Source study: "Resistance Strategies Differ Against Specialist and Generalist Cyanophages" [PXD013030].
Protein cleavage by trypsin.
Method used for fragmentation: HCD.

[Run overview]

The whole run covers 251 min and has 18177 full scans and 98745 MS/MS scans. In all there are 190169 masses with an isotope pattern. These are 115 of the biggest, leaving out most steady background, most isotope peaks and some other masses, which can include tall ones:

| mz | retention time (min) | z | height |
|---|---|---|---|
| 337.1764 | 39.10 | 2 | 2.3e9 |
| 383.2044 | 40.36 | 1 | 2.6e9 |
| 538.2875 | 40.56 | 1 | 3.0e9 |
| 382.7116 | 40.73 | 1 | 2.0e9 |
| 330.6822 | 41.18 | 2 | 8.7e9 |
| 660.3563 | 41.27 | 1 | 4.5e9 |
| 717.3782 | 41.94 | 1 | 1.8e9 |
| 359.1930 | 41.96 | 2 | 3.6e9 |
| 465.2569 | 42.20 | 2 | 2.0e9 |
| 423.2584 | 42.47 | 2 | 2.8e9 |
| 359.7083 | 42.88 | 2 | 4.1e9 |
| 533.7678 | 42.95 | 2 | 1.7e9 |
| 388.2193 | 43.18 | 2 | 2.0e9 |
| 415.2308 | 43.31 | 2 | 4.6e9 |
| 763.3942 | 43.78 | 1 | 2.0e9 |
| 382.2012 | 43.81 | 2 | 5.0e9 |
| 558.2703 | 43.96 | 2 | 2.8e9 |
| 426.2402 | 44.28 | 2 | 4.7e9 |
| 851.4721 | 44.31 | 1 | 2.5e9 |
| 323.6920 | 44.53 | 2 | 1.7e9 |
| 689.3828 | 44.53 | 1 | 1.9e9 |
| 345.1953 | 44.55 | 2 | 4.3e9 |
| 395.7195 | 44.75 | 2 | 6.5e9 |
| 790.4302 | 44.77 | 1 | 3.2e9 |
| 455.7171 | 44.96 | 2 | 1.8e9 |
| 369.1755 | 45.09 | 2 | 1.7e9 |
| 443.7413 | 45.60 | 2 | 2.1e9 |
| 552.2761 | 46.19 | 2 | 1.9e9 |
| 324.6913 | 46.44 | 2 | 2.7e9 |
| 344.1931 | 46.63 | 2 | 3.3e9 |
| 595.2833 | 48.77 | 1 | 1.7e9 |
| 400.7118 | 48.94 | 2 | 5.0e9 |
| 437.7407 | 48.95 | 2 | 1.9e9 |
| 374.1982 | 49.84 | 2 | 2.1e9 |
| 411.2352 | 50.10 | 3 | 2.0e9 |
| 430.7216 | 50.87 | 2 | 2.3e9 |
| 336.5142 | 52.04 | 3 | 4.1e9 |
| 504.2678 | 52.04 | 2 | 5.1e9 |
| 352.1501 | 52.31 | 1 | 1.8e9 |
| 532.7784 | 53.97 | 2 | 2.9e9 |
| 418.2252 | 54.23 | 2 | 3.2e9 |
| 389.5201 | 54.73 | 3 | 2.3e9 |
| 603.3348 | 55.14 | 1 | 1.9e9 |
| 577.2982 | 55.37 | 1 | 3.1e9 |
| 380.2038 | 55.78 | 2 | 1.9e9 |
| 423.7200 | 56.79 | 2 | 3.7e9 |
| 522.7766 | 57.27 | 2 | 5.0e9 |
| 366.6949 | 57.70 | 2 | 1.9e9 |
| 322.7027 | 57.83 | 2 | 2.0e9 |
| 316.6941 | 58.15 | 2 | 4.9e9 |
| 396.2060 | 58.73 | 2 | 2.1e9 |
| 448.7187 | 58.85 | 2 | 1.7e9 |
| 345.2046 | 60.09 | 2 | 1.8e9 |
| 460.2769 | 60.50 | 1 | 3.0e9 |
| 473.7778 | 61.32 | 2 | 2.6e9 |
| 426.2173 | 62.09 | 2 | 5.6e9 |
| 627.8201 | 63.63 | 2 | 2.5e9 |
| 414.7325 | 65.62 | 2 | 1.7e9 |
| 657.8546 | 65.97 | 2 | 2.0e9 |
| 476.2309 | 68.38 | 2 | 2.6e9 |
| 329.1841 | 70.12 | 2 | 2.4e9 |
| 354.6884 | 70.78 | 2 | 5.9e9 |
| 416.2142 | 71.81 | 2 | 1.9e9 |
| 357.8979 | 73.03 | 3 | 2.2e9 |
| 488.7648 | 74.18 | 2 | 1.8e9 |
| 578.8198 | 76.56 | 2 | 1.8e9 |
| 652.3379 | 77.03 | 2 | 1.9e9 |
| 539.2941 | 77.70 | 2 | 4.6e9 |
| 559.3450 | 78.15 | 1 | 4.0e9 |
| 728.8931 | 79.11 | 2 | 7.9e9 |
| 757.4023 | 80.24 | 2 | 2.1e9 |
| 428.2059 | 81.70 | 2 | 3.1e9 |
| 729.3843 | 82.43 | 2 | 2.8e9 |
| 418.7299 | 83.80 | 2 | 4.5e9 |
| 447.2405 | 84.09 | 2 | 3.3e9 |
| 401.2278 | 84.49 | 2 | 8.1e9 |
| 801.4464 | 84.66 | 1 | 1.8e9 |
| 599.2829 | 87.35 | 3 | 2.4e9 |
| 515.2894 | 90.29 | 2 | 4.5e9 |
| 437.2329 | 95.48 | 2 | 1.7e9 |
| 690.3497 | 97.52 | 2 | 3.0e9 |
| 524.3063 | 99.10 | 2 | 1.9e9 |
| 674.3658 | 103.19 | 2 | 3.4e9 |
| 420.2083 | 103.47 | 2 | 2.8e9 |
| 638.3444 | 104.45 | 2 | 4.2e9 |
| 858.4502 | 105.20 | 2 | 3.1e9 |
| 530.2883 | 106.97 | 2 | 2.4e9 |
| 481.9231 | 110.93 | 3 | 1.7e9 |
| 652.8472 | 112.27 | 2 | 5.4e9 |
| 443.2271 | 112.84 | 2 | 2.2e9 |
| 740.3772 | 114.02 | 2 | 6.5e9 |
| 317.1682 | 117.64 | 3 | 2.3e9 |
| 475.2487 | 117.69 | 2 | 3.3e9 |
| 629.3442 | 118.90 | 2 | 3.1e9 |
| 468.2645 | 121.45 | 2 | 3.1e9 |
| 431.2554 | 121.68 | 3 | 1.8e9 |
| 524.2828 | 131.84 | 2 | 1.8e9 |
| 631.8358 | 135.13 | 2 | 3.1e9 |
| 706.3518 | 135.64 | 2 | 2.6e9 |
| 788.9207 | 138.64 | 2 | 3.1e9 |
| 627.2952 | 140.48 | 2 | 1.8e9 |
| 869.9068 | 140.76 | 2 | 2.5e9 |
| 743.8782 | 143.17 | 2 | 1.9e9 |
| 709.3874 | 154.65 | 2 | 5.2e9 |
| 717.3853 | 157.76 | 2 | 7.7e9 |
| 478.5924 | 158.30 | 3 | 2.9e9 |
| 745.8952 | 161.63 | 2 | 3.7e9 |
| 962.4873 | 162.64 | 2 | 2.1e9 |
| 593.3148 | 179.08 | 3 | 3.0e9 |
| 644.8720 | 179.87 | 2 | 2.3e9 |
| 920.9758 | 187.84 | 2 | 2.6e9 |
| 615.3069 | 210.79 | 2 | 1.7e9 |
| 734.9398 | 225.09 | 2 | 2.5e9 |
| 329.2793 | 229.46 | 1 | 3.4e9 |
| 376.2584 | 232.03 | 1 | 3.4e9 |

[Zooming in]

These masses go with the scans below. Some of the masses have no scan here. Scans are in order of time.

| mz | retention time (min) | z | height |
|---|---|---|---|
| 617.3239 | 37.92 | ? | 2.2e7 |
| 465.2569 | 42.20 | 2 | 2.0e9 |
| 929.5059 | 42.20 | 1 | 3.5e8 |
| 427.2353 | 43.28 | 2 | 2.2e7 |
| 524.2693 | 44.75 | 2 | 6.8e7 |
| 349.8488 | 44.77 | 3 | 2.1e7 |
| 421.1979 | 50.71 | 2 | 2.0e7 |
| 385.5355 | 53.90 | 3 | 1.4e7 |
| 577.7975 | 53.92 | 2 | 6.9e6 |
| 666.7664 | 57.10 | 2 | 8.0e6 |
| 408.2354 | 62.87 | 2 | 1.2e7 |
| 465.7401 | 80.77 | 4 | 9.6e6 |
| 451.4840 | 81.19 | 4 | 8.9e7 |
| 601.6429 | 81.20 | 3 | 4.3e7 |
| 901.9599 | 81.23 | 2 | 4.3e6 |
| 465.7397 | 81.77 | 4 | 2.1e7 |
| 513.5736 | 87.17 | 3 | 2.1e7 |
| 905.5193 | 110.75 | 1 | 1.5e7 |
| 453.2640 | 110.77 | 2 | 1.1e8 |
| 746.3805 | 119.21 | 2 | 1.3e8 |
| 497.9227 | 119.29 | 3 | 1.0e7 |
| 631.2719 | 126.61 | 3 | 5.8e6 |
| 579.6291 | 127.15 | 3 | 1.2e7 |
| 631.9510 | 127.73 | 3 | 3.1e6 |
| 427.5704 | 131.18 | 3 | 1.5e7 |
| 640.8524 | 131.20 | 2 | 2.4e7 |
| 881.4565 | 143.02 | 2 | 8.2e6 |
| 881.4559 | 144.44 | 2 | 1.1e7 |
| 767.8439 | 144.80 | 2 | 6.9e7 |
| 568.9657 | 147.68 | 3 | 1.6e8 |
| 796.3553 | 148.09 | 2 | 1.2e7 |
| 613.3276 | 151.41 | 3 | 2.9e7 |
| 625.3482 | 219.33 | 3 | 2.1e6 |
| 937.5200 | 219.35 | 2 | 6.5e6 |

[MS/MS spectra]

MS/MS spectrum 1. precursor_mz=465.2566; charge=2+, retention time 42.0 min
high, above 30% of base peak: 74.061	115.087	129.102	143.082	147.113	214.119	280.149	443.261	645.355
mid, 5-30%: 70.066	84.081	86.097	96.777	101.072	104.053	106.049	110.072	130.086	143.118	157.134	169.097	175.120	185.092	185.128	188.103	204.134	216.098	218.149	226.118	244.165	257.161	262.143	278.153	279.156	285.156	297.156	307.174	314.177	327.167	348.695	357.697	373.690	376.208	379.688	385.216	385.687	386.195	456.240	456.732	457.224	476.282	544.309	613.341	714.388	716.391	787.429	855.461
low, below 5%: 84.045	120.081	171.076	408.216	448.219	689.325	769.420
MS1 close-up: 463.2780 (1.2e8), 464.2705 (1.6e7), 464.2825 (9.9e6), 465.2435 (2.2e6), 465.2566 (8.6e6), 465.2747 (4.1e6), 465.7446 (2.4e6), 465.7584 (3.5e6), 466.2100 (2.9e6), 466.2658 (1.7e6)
Peptide matches:
* AAAATTPQAK - confident
Identified fragments:
- 70.066: P immonium
- 74.061: T immonium
- 84.045: Q-NH3 immonium
- 84.081: K-NH3 immonium
- 101.072: Q immonium
- 115.087: a2+
- 129.102: y1-H2O+
- 130.086: y1-NH3+
- 143.082: b2+
- 147.113: y1+
- 214.119: b3+
- 218.149: y2+
- 226.118: int PQ
- 257.161: a4+
- 285.156: b4+
- 297.156: int PQA
- 314.177: y6-H2O++
- 327.167: int TPQ
- 385.216: y8-H2O++
- 443.261: y4+
- 544.309: y5+
- 645.355: y6+
- 716.391: y7+
- 769.420: y8-H2O+
- 787.429: y8+

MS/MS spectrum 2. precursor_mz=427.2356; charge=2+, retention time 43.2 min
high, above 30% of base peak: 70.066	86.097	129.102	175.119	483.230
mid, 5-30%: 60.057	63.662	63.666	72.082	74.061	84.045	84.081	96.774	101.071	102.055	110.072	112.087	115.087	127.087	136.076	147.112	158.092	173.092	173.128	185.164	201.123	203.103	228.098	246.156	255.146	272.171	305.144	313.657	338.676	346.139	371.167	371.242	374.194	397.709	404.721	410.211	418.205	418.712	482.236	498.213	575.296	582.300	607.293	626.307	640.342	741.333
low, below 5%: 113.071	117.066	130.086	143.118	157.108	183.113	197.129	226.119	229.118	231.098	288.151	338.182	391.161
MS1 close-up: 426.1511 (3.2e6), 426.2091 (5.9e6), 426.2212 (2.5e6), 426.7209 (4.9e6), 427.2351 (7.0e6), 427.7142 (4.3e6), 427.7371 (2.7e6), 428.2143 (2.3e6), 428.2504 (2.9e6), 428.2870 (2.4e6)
Peptide matches:
* (cam)-RPGDVPR - likely
Identified fragments:
- 70.066: P immonium
- 72.082: V immonium
- 112.087: R-NH3 immonium
- 157.108: y1-H2O+
- 158.092: y1-NH3+
- 175.119: y1+
- 255.146: y2-NH3+
- 272.171: y2+
- 371.242: y3+
- 483.230: b4+
- 582.300: b5+
- 640.342: y6+

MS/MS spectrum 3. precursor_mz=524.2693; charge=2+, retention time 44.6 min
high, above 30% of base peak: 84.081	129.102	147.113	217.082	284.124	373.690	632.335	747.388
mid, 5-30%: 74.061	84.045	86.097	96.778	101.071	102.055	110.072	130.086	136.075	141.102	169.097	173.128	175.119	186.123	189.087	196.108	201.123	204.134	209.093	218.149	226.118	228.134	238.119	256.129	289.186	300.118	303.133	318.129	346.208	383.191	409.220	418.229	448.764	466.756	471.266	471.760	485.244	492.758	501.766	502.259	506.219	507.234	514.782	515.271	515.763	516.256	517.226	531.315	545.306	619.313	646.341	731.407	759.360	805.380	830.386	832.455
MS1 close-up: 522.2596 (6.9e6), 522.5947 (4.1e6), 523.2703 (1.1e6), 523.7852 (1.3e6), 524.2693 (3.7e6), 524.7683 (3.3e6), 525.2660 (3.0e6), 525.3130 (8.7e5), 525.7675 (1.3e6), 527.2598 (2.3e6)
Peptide matches:
* DK(cam)TDIEAAK - likely
* (cam)-DKTDIEAAK - unlikely
Too few site-determining ions to place the modification firmly.
Identified fragments, taking the likeliest candidate:
- 74.061: T immonium
- 84.045: E-H2O immonium
- 84.081: K-NH3 immonium
- 86.097: L/I immonium
- 102.055: E immonium
- 129.102: y1-H2O+
- 130.086: y1-NH3+
- 147.113: y1+
- 201.123: y2-NH3+
- 218.149: y2+
- 284.124: b2-NH3+
- 289.186: y3+
- 418.229: y4+
- 466.756: y8++
- 515.271: prec-H2O++
- 515.763: prec-NH3++
- 517.226: b4+
- 531.315: y5+
- 646.341: y6+
- 747.388: y7+
- 759.360: b6+
- 830.386: b7+

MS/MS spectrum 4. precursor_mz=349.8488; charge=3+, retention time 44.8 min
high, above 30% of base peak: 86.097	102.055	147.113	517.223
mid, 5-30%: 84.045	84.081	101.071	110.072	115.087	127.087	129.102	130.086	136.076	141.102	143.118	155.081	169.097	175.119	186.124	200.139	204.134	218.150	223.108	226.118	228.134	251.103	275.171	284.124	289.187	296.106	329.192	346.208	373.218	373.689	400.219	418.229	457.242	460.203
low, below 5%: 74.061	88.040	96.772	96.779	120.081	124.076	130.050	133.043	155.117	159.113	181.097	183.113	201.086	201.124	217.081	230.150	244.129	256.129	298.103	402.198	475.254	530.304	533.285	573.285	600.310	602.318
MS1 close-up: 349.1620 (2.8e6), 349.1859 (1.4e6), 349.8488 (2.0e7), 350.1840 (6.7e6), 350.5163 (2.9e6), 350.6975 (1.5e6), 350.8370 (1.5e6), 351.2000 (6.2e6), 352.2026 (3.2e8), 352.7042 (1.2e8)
Peptide matches:
* (cam)-DKTDIEAAK - unlikely
* DKTDIE(cam)AAK - unlikely
Too few site-determining ions to place the modification firmly.
Identified fragments, taking the likeliest candidate:
- 74.061: y1++
- 84.045: E-H2O immonium
- 84.081: K-NH3 immonium
- 86.097: L/I immonium
- 88.040: D immonium
- 102.055: E immonium
- 129.102: y1-H2O+
- 130.086: y1-NH3+
- 147.113: y1+
- 200.139: y2-H2O+
- 201.124: y2-NH3+
- 218.150: y2+
- 284.124: b2-NH3+
- 289.187: y3+
- 400.219: y4-H2O+
- 402.198: b3+
- 418.229: y4+
- 517.223: b4+

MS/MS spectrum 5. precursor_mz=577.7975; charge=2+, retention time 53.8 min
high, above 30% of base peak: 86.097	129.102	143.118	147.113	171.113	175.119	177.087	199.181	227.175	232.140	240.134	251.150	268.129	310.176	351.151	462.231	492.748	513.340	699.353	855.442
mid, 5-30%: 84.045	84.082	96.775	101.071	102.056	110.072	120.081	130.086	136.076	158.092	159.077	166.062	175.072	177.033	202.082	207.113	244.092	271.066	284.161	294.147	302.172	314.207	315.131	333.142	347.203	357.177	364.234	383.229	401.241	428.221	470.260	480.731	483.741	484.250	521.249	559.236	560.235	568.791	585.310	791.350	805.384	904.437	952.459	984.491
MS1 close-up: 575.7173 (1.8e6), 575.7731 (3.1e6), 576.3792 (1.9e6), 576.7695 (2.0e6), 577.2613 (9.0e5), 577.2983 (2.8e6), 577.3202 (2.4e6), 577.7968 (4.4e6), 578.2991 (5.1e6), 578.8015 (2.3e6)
Peptide matches:
* GLEGVNTHATR - confident
Identified fragments:
- 84.045: E-H2O immonium
- 86.097: L/I immonium
- 102.056: E immonium
- 110.072: H immonium
- 143.118: a2+
- 158.092: y1-NH3+
- 171.113: b2+
- 175.119: y1+
- 347.203: y3+
- 357.177: b4+
- 428.221: y8++
- 483.741: y9-H2O++
- 492.748: y9++
- 568.791: prec-H2O++
- 585.310: y5+
- 699.353: y6+
- 855.442: y8+
- 984.491: y9+

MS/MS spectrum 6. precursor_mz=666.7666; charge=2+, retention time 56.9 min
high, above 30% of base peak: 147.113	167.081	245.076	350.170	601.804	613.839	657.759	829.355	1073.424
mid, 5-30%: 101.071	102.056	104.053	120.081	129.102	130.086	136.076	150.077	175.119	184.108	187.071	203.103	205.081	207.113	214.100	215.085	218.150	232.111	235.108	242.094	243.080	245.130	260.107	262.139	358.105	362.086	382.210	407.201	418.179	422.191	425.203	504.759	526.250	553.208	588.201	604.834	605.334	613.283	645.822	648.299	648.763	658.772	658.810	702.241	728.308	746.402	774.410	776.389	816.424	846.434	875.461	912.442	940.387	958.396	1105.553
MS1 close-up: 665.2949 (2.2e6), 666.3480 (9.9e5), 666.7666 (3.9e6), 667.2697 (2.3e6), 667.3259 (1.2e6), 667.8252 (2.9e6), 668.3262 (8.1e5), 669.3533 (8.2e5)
Peptide matches:
* QMDETDSTYDK - confident
Identified fragments:
- 101.071: a1+
- 102.056: E immonium
- 104.053: M immonium
- 129.102: y1-H2O+
- 130.086: y1-NH3+
- 136.076: Y immonium
- 147.113: y1+
- 232.111: a2+
- 242.094: b2-H2O+
- 243.080: b2-NH3+
- 245.076: int DE
- 260.107: b2+
- 262.139: y2+
- 358.105: b3-NH3+
- 425.203: y3+
- 526.250: y4+
- 588.201: b5-NH3+
- 613.283: y5+
- 657.759: prec-H2O++
- 702.241: b6-H2O+
- 728.308: y6+
- 829.355: y7+
- 940.387: y8-H2O+
- 958.396: y8+
- 1073.424: y9+

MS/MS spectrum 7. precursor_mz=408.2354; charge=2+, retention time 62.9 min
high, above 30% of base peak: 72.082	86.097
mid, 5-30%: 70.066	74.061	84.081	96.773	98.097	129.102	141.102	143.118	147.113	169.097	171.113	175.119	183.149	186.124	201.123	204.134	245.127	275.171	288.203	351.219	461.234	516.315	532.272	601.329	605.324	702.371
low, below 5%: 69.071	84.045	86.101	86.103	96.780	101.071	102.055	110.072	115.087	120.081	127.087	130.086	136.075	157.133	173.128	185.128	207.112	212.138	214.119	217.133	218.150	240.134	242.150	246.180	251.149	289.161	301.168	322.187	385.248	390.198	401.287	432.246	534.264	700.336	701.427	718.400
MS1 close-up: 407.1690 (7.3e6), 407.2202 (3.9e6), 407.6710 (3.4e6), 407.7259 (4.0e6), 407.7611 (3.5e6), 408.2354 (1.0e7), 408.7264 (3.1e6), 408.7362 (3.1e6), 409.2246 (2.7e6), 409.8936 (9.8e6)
Peptide matches:
* LGIAAD(cam)AK - likely
Identified fragments:
- 84.081: K-NH3 immonium
- 86.097: L/I immonium
- 129.102: y1-H2O+
- 130.086: y1-NH3+
- 143.118: a2+
- 147.113: y1+
- 171.113: b2+
- 201.123: y2-NH3+
- 218.150: y2+
- 242.150: int GIA
- 390.198: y3+
- 461.234: y4+
- 532.272: y5+
- 702.371: y7+

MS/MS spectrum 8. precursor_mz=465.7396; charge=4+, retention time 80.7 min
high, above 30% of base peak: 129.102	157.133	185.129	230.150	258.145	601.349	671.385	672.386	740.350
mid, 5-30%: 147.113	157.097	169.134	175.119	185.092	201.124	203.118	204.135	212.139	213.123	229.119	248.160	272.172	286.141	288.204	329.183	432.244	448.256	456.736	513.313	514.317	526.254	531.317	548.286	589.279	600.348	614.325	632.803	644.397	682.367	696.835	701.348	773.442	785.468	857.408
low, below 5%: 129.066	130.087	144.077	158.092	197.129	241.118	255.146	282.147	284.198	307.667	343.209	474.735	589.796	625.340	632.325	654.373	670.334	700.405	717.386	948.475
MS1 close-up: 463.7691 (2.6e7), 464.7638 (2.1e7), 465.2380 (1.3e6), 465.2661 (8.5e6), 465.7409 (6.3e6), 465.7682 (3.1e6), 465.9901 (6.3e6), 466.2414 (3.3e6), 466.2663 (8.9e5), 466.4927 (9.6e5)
Peptide matches:
* AIVPSGASTGAHEAH(cam)ELR - unlikely
* AIVPSGASTGAH(cam)EAHELR - unlikely
* AIVPSGASTGAHEAHE(cam)LR - unlikely
* AIVPSGASTGAHE(cam)AHELR - unlikely
Too few site-determining ions to place the modification firmly.
Identified fragments, taking the likeliest candidate:
- 157.133: a2+
- 158.092: y1-NH3+
- 175.119: y1+
- 185.129: b2+
- 284.198: b3+
- 288.204: y2+
- 474.735: y7++
- 526.254: y15+++
- 589.279: y10++
- 589.796: b13++
- 632.803: y11++
- 682.367: y5+
- 696.835: y13++
- 740.350: y14++
- 948.475: y7+

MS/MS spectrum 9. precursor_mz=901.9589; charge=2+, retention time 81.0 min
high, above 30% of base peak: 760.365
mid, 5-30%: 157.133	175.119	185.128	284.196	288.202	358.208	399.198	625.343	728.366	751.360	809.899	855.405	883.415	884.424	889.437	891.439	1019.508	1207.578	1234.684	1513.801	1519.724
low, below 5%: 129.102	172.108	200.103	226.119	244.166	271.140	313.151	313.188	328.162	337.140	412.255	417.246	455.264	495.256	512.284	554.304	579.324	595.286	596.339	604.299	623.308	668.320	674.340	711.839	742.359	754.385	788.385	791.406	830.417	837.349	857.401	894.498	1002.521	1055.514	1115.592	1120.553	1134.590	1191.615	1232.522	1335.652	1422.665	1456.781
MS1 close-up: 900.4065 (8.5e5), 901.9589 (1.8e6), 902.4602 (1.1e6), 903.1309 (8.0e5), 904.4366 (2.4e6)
Peptide matches:
* AIVPSGASTGAHEAHELR - confident
Identified fragments:
- 157.133: a2+
- 175.119: y1+
- 185.128: b2+
- 284.196: b3+
- 288.202: y2+
- 313.151: int PSGA
- 417.246: y3+
- 554.304: y4+
- 595.286: y11-H2O++
- 596.339: b7+
- 604.299: y11++
- 625.343: y5+
- 668.320: y13++
- 711.839: y14++
- 751.360: y15-H2O++
- 754.385: y6+
- 760.365: y15++
- 809.899: y16++
- 891.439: y7+
- 1019.508: y9+
- 1120.553: y10+
- 1207.578: y11+
- 1335.652: y13+
- 1422.665: y14+
- 1519.724: y15+

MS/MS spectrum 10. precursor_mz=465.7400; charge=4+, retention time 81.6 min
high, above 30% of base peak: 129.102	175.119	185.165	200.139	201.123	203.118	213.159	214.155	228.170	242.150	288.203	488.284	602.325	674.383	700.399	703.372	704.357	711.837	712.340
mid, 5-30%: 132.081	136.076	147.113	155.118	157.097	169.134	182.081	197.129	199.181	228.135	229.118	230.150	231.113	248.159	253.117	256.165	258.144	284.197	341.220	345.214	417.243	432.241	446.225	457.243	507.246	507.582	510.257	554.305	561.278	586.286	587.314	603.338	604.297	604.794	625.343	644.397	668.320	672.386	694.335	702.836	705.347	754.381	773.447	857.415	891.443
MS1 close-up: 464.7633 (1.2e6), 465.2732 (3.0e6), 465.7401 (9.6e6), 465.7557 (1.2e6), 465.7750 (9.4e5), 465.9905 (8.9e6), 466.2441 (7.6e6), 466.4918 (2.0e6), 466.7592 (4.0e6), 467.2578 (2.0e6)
Relative to scan 9, the neutral mass is about 57.03 Da heavier. Shared peaks include scan 9's y3+, y4+, y5+, y6+, y7+, y11++, y13++ and y14++. Shifted by that mass: scan 9's b2+ to 242.150, b3+ to 341.220.
Peptide matches:
* (cam)-AIVPSGASTGAHEAHELR - likely
Identified fragments:
- 175.119: y1+
- 214.155: a2+
- 242.150: b2+
- 288.203: y2+
- 341.220: b3+
- 417.243: y3+
- 446.225: y7++
- 507.246: y15+++
- 507.582: y15+++ iso1
- 510.257: y9++
- 554.305: y4+
- 604.297: y11++
- 604.794: y11++ iso1
- 625.343: y5+
- 668.320: y13++
- 702.836: y14-H2O++
- 711.837: y14++
- 712.340: y14++ iso1
- 754.381: y6+
- 891.443: y7+

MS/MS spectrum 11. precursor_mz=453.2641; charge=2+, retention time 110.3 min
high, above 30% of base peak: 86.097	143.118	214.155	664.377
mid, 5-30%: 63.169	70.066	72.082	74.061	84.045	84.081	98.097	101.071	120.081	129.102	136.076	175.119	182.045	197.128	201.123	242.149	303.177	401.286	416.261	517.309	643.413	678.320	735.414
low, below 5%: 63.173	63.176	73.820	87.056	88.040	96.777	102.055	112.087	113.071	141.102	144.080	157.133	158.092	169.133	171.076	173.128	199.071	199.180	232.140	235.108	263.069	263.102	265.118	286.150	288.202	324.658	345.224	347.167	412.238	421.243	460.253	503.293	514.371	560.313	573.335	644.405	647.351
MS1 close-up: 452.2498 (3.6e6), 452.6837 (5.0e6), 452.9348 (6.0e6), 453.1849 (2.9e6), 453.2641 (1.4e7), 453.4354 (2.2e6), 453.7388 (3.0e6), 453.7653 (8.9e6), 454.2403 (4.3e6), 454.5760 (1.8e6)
Peptide matches:
* (cam)-LAFTAAVR - probable
Identified fragments:
- 72.082: V immonium
- 74.061: T immonium
- 86.097: L/I immonium
- 112.087: R-NH3 immonium
- 120.081: F immonium
- 143.118: a1+
- 158.092: y1-NH3+
- 175.119: y1+
- 214.155: a2+
- 242.149: b2+
- 345.224: y3+
- 416.261: y4+
- 517.309: y5+
- 647.351: y6-NH3+
- 664.377: y6+
- 735.414: y7+

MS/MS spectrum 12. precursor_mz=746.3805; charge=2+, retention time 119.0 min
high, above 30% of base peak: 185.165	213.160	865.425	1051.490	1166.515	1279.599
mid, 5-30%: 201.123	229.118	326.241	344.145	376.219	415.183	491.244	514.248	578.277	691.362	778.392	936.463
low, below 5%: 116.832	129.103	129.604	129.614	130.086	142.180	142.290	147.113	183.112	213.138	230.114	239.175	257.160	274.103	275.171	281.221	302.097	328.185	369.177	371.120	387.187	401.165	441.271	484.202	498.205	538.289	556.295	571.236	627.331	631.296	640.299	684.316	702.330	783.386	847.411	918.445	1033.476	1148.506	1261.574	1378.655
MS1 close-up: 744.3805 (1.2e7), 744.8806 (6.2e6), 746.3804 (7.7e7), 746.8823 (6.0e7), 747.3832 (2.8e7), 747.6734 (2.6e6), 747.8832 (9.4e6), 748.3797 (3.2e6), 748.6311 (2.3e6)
Peptide matches:
* LVIDDASSLSDTQK - confident
Identified fragments:
- 129.103: y1-H2O+
- 130.086: y1-NH3+
- 147.113: y1+
- 183.112: int SL-H2O
- 185.165: a2+
- 201.123: int SL
- 213.160: b2+
- 229.118: int ID
- 230.114: int TQ
- 257.160: y2-H2O+
- 274.103: int DAS
- 275.171: y2+
- 302.097: int DDA
- 326.241: b3+
- 328.185: int VID
- 344.145: int IDD
- 376.219: y3+
- 415.183: int IDDA
- 441.271: b4+
- 491.244: y4+
- 538.289: b5-H2O+
- 556.295: b5+
- 578.277: y5+
- 627.331: b6+
- 631.296: y12-H2O++
- 640.299: y12++
- 691.362: y6+
- 778.392: y7+
- 783.386: b8-H2O+
- 847.411: y8-H2O+
- 865.425: y8+
- 918.445: y9-H2O+
- 936.463: y9+
- 1033.476: y10-H2O+
- 1051.490: y10+
- 1148.506: y11-H2O+
- 1166.515: y11+
- 1279.599: y12+
- 1378.655: y13+

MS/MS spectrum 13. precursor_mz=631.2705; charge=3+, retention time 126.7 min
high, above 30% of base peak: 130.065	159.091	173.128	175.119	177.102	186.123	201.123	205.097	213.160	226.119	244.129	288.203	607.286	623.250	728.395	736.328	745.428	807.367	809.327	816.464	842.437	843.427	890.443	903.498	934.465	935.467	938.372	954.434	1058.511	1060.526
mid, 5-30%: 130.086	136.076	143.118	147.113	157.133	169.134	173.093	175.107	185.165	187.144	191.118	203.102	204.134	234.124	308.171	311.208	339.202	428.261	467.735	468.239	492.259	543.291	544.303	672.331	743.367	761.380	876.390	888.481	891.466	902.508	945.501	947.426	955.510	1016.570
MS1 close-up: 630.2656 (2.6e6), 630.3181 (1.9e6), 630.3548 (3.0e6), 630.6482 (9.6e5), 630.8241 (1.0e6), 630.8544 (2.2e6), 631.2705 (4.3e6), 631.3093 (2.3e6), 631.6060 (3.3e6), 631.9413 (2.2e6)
Peptide matches:
* AHGNENWEFAEN(deam)GLM(ox)R - confident
Identified fragments:
- 159.091: W immonium
- 175.119: y1+
- 428.261: y4-CH4SO+
- 492.259: y4+
- 543.291: y5-CH4SO+
- 607.286: y5+
- 623.250: b6+
- 672.331: y6-CH4SO+
- 736.328: y6+
- 743.367: y7-CH4SO+
- 807.367: y7+
- 809.327: b7+
- 938.372: b8+
- 954.434: y8+

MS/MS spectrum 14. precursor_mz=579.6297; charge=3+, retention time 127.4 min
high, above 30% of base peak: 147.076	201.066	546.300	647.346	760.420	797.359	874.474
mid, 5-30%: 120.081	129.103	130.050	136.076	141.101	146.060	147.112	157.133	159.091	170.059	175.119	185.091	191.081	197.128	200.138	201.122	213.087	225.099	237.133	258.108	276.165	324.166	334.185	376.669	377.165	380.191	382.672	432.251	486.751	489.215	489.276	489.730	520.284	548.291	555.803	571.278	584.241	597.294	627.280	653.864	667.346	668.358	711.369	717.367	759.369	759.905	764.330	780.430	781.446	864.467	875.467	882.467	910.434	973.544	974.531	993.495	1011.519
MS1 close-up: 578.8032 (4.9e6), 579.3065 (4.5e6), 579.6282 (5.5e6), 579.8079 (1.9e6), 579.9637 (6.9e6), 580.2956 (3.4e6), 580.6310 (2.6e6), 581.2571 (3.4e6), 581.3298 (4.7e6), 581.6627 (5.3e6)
Peptide matches:
* W(diox)PDPVHVNITGGGVTR - probable
Identified fragments:
- 159.091: W immonium
- 175.119: y1+
- 185.091: int PD-CO
- 191.081: a1+
- 197.128: int PV
- 201.122: int VT
- 213.087: int PD
- 237.133: int VH
- 276.165: y2+
- 334.185: int PVH
- 382.672: b6++
- 432.251: y4+
- 489.276: y5+
- 546.300: y6+
- 555.803: y11++
- 627.280: b5+
- 647.346: y7+
- 653.864: y13++
- 711.369: y14++
- 759.905: y15++
- 760.420: y8+
- 764.330: b6+
- 874.474: y9+
- 973.544: y10+

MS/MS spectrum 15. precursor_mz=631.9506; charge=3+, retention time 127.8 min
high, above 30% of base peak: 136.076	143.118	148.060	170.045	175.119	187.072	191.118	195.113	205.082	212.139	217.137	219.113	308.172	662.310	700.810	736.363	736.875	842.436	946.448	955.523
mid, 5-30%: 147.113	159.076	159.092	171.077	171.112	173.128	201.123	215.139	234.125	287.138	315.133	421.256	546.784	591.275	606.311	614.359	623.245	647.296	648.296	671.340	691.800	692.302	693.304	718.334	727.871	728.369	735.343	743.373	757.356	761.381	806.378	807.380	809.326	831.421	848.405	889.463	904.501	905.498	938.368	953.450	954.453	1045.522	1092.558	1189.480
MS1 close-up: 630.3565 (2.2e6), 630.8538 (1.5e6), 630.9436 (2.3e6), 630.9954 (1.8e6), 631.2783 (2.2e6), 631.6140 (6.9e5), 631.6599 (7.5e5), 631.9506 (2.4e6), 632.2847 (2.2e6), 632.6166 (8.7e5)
Peptide matches:
* AHGNENWEFAENGLM(ox)R via the M+3 peak - probable
Identified fragments:
- 159.092: W immonium
- 175.119: y1+
- 606.311: y5+
- 623.245: b6+
- 671.340: y6-CH4SO+
- 691.800: y11++
- 692.302: y11++ iso1
- 735.343: y6+
- 806.378: y7+
- 807.380: y7+ iso1
- 809.326: b7+
- 938.368: b8+
- 953.450: y8+
- 954.453: y8+ iso1

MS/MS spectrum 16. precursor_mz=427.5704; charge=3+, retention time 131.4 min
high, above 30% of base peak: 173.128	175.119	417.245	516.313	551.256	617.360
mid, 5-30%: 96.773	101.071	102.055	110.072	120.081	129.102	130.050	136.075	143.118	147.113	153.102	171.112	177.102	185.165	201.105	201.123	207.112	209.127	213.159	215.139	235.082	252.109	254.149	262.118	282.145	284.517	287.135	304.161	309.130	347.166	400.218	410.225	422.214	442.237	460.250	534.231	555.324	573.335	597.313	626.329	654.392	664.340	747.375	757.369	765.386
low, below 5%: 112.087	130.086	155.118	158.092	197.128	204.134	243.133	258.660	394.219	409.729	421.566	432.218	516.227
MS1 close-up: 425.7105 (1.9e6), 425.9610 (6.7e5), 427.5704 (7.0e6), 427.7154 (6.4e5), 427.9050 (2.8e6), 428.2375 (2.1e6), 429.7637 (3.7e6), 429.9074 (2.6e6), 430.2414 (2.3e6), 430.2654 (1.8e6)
Peptide matches:
* NHGLELTVLER - confident
Identified fragments:
- 102.055: E immonium
- 110.072: H immonium
- 112.087: R-NH3 immonium
- 143.118: int GL-CO
- 158.092: y1-NH3+
- 171.112: int GL
- 173.128: int TV-CO
- 175.119: y1+
- 185.165: int VL-CO
- 197.128: int LT-H2O
- 201.123: int TV
- 209.127: y3++
- 213.159: int VL
- 215.139: int LT
- 235.082: b2-NH3+
- 243.133: int LE
- 252.109: b2+
- 258.660: y4++
- 287.135: y2-NH3+
- 304.161: y2+
- 309.130: b3+
- 394.219: a4+
- 400.218: y3-NH3+
- 417.245: y3+
- 421.566: prec-H2O+++
- 422.214: b4+
- 516.313: y4+
- 534.231: b5-NH3+
- 551.256: b5+
- 617.360: y5+
- 664.340: b6+
- 747.375: b7-H2O+
- 765.386: b7+

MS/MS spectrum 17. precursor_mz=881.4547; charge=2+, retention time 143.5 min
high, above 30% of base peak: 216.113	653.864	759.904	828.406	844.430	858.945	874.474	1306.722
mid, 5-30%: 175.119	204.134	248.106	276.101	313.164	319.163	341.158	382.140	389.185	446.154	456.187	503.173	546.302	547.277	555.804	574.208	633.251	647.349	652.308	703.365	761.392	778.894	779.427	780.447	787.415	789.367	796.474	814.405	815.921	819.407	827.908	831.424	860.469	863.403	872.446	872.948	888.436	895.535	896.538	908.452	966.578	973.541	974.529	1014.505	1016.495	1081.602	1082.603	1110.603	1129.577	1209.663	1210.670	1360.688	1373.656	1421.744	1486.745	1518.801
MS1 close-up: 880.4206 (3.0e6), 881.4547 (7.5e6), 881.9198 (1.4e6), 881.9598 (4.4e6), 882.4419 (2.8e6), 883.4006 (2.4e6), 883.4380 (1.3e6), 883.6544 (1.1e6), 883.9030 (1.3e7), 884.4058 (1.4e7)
Compared with scan 14, this peptide measures about 25.03 Da heavier. Shared peaks include that scan's y1+, y6+, y7+, y9+, y10+, y11++, y13++ and y15++. Shifted by that mass: that scan's b5+ to 652.308, b6+ to 789.367.
Peptide matches:
* (cam)-WPDPVHVNITGGGVTR - probable
Identified fragments:
- 175.119: y1+
- 216.113: a1+
- 313.164: a2+
- 341.158: b2+
- 456.187: b3+
- 546.302: y6+
- 555.804: y11++
- 647.349: y7+
- 652.308: b5+
- 653.864: y13++
- 759.904: y15++
- 789.367: b6+
- 872.446: prec-H2O++
- 872.948: prec-NH3++
- 874.474: y9+
- 888.436: b7+
- 973.541: y10+
- 1110.603: y11+
- 1209.663: y12+
- 1210.670: y12+ iso1
- 1306.722: y13+
- 1421.744: y14+
- 1486.745: b14+
- 1518.801: y15+

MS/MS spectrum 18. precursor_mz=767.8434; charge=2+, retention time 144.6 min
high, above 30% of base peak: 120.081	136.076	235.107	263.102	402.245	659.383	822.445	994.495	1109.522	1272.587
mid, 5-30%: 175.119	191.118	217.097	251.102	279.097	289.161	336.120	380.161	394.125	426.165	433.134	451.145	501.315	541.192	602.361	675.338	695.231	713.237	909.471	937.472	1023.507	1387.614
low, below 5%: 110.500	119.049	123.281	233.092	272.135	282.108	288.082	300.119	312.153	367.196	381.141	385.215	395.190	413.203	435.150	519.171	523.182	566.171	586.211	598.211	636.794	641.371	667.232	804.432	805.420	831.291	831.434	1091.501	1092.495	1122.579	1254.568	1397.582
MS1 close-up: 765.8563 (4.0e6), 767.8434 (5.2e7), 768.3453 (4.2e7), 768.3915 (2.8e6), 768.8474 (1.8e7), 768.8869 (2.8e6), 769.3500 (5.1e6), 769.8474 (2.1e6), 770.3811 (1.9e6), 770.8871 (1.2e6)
Peptide matches:
* FDYDGDYGTVLNR - confident
Identified fragments:
- 120.081: F immonium
- 136.076: Y immonium
- 175.119: y1+
- 235.107: a2+
- 251.102: int DY-CO
- 263.102: b2+
- 272.135: y2-NH3+
- 279.097: int DY
- 288.082: int DGD
- 289.161: y2+
- 336.120: int YDG
- 385.215: y3-NH3+
- 394.125: int DYD
- 402.245: y3+
- 426.165: b3+
- 451.145: int DYDG
- 501.315: y4+
- 523.182: b4-H2O+
- 541.192: b4+
- 598.211: b5+
- 602.361: y5+
- 636.794: y11++
- 641.371: y6-H2O+
- 659.383: y6+
- 695.231: b6-H2O+
- 713.237: b6+
- 804.432: y7-H2O+
- 805.420: y7-NH3+
- 822.445: y7+
- 937.472: y8+
- 994.495: y9+
- 1091.501: y10-H2O+
- 1092.495: y10-NH3+
- 1109.522: y10+
- 1254.568: y11-H2O+
- 1272.587: y11+
- 1387.614: y12+

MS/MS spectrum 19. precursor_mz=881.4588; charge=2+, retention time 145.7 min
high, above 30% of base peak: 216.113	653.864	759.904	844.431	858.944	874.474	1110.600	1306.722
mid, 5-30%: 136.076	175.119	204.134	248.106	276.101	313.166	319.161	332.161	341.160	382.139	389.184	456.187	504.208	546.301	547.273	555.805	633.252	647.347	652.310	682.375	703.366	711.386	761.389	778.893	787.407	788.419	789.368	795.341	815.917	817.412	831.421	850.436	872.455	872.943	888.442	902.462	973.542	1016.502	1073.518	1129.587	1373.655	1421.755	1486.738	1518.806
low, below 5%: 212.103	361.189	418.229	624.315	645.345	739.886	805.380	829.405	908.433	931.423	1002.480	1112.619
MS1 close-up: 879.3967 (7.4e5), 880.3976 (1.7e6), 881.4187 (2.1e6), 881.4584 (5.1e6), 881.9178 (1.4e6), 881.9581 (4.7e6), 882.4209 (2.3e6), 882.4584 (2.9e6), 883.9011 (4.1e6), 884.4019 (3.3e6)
Same precursor as scan 17, but 2 min later. Shared peaks include scan 17's y10+, y11+, y11++, y13+, y13++, y14+, y15+ and y15++.
Peptide matches:
* (cam)-WPDPVHVNITGGGVTR - likely
Identified fragments:
- 175.119: y1+
- 216.113: a1+
- 313.166: a2+
- 341.160: b2+
- 456.187: b3+
- 546.301: y6+
- 555.805: y11++
- 624.315: a5+
- 645.345: y13-NH3++
- 647.347: y7+
- 652.310: b5+
- 653.864: y13++
- 759.904: y15++
- 789.368: b6+
- 872.455: prec-H2O++
- 872.943: prec-NH3++
- 874.474: y9+
- 888.442: b7+
- 973.542: y10+
- 1002.480: b8+
- 1110.600: y11+
- 1306.722: y13+
- 1421.755: y14+
- 1486.738: b14+
- 1518.806: y15+

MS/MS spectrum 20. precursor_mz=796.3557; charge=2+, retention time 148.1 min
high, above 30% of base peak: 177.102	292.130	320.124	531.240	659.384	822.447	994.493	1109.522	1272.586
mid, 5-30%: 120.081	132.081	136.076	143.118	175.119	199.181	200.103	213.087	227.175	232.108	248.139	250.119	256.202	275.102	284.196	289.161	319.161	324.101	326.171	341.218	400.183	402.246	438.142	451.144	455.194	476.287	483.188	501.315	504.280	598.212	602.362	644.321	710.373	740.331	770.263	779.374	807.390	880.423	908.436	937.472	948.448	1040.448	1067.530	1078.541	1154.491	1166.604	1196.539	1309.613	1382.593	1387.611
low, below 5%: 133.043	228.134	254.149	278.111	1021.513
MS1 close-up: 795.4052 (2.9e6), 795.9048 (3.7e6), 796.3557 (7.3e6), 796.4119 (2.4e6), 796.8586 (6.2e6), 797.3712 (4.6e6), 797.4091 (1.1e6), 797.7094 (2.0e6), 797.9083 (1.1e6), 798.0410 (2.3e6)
Against scan 18, this peptide measures about 57.02 Da heavier. The peaks in common include that scan's y5+, y6+, y7+, y8+, y9+, y10+, y11+ and y12+. Moved by the same mass: scan 18's b2+ to 320.124, b3+ to 483.188, b4+ to 598.212, b6+ to 770.263.
Peptide matches:
* (cam)-FDYDGDYGTVLNR - probable
Identified fragments:
- 120.081: F immonium
- 136.076: Y immonium
- 175.119: y1+
- 177.102: a1+
- 228.134: int LN
- 289.161: y2+
- 292.130: a2+
- 320.124: b2+
- 402.246: y3+
- 451.144: int DYDG
- 455.194: a3+
- 483.188: b3+
- 501.315: y4+
- 598.212: b4+
- 602.362: y5+
- 659.384: y6+
- 770.263: b6+
- 822.447: y7+
- 937.472: y8+
- 994.493: y9+
- 1109.522: y10+
- 1272.586: y11+
- 1387.611: y12+

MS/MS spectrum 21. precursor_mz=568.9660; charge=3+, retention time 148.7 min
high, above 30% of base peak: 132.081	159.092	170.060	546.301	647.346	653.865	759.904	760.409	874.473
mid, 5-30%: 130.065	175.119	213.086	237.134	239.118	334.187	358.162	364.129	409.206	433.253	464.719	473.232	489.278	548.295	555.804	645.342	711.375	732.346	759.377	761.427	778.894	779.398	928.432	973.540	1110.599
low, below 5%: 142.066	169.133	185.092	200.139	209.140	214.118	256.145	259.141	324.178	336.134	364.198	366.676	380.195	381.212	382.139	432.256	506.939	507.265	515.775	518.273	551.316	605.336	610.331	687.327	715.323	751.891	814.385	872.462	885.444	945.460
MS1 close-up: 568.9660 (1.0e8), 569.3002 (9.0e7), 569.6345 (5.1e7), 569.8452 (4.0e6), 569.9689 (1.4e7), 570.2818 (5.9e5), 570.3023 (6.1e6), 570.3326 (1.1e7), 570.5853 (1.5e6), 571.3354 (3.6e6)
Compared with scan 17, the neutral mass is about 57.02 Da lighter. Shared peaks include that scan's y6+, y7+, y9+, y10+, y11+, y11++, y13++ and y15++. Moved by the same mass: scan 17's b6+ to 732.346.
Peptide matches:
* WPDPVHVNITGGGVTR - confident
Identified fragments:
- 159.092: W immonium
- 175.119: y1+
- 185.092: int PD-CO
- 209.140: int VH-CO
- 213.086: int PD
- 214.118: int VN
- 237.134: int VH
- 256.145: a2+
- 259.141: y2-NH3+
- 324.178: y7++
- 334.187: int PVH
- 366.676: b6++
- 409.206: int PDPV
- 432.256: y4+
- 433.253: int PVHV
- 464.719: b8-NH3++
- 473.232: b8++
- 489.278: y5+
- 506.939: y15+++
- 546.301: y6+
- 555.804: y11++
- 605.336: y12++
- 647.346: y7+
- 653.865: y13++
- 711.375: y14++
- 732.346: b6+
- 759.904: y15++
- 760.409: y15++ iso1
- 874.473: y9+
- 928.432: b8-NH3+
- 945.460: b8+
- 973.540: y10+
- 1110.599: y11+

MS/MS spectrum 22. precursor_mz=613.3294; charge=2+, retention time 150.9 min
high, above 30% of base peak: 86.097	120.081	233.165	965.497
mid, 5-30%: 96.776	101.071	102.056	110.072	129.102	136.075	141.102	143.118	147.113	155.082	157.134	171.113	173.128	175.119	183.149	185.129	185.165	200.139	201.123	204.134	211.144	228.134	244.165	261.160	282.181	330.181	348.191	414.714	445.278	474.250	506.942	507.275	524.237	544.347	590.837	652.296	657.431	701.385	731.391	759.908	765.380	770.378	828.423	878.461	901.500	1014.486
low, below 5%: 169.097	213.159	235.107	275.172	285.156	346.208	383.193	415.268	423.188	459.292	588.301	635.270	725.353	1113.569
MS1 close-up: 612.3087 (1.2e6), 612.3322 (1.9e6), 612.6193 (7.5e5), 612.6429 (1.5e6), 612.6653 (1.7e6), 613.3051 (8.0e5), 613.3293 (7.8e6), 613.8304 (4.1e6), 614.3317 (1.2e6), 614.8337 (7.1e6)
Peptide matches:
* LFSLLQTM(ox)EK - confident
Identified fragments:
- 86.097: L/I immonium
- 101.071: Q immonium
- 102.056: E immonium
- 120.081: F immonium
- 129.102: y1-H2O+
- 147.113: y1+
- 173.128: int SL-CO
- 201.123: int SL
- 233.165: a2+
- 235.107: int FS
- 261.160: b2+
- 330.181: b3-H2O+
- 348.191: b3+
- 383.193: y6++
- 423.188: y3+
- 474.250: y8-H2O++
- 524.237: y4+
- 588.301: y5-CH4SO+
- 635.270: y5-NH3+
- 652.296: y5+
- 701.385: y6-CH4SO+
- 765.380: y6+
- 878.461: y7+
- 901.500: y8-CH4SO+
- 965.497: y8+

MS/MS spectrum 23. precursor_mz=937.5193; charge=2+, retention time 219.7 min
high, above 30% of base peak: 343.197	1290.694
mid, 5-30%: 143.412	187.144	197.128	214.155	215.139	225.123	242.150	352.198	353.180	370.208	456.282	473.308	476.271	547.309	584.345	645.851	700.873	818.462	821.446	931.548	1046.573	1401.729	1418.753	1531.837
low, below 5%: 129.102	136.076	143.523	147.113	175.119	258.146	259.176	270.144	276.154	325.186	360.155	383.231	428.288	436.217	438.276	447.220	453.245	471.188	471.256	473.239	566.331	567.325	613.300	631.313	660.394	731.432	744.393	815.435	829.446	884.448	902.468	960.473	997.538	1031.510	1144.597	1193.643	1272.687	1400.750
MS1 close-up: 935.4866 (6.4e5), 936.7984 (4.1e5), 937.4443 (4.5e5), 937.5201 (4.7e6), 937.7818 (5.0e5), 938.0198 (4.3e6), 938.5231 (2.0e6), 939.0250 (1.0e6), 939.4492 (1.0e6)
Peptide matches:
* TIQIQPFDISALASIEK - confident
Identified fragments:
- 129.102: y1-H2O+
- 147.113: y1+
- 187.144: a2+
- 197.128: b2-H2O+
- 214.155: int IQ-CO
- 215.139: b2+
- 242.150: int IQ
- 258.146: y2-H2O+
- 276.154: y2+
- 325.186: b3-H2O+
- 343.197: b3+
- 360.155: int PFD
- 370.208: int QIQ
- 428.288: a4+
- 438.276: b4-H2O+
- 456.282: b4+
- 473.239: int PFDI
- 476.271: y4+
- 547.309: y5+
- 566.331: b5-H2O+
- 584.345: b5+
- 631.313: int PFDISA
- 645.851: y12++
- 660.394: y6+
- 700.873: y13-H2O++
- 731.432: y7+
- 818.462: y8+
- 821.446: y15-H2O++
- 931.548: y9+
- 1046.573: y10+
- 1193.643: y11+
- 1272.687: y12-H2O+
- 1290.694: y12+
- 1400.750: y13-H2O+
- 1401.729: y13-NH3+
- 1418.753: y13+
- 1531.837: y14+

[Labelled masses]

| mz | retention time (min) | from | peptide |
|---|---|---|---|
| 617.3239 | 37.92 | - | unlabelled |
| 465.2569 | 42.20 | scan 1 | AAAATTPQAK |
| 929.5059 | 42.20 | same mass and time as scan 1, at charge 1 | AAAATTPQAK |
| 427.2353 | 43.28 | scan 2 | (cam)-RPGDVPR (uncertain) |
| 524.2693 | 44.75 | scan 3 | DK(cam)TDIEAAK (uncertain) |
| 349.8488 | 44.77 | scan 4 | (cam)-DKTDIEAAK (only a guess) |
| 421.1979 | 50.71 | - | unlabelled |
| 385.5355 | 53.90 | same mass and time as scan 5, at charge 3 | GLEGVNTHATR |
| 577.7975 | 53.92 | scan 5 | GLEGVNTHATR |
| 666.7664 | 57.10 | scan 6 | QMDETDSTYDK |
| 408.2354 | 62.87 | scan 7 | LGIAAD(cam)AK (uncertain) |
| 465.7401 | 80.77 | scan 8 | AIVPSGASTGAHEAH(cam)ELR (only a guess) |
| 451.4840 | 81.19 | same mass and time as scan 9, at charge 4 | AIVPSGASTGAHEAHELR |
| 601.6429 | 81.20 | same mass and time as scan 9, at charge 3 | AIVPSGASTGAHEAHELR |
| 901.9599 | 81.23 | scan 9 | AIVPSGASTGAHEAHELR |
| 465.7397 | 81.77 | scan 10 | (cam)-AIVPSGASTGAHEAHELR (uncertain) |
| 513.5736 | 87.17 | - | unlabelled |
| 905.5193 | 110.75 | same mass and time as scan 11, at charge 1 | (cam)-LAFTAAVR |
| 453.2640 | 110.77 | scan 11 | (cam)-LAFTAAVR |
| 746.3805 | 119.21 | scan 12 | LVIDDASSLSDTQK |
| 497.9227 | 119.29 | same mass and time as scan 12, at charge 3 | LVIDDASSLSDTQK |
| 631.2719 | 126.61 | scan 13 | AHGNENWEFAEN(deam)GLM(ox)R |
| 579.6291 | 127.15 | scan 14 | W(diox)PDPVHVNITGGGVTR |
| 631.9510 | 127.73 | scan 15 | AHGNENWEFAENGLM(ox)R via the M+3 peak |
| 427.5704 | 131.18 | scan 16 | NHGLELTVLER |
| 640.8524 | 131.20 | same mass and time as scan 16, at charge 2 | NHGLELTVLER |
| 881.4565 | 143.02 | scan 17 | (cam)-WPDPVHVNITGGGVTR |
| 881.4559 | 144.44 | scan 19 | (cam)-WPDPVHVNITGGGVTR (uncertain) |
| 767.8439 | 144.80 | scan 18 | FDYDGDYGTVLNR |
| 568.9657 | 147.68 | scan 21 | WPDPVHVNITGGGVTR |
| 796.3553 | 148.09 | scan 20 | (cam)-FDYDGDYGTVLNR |
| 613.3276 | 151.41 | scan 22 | LFSLLQTM(ox)EK |
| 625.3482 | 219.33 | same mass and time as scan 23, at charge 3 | TIQIQPFDISALASIEK |
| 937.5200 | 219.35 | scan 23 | TIQIQPFDISALASIEK |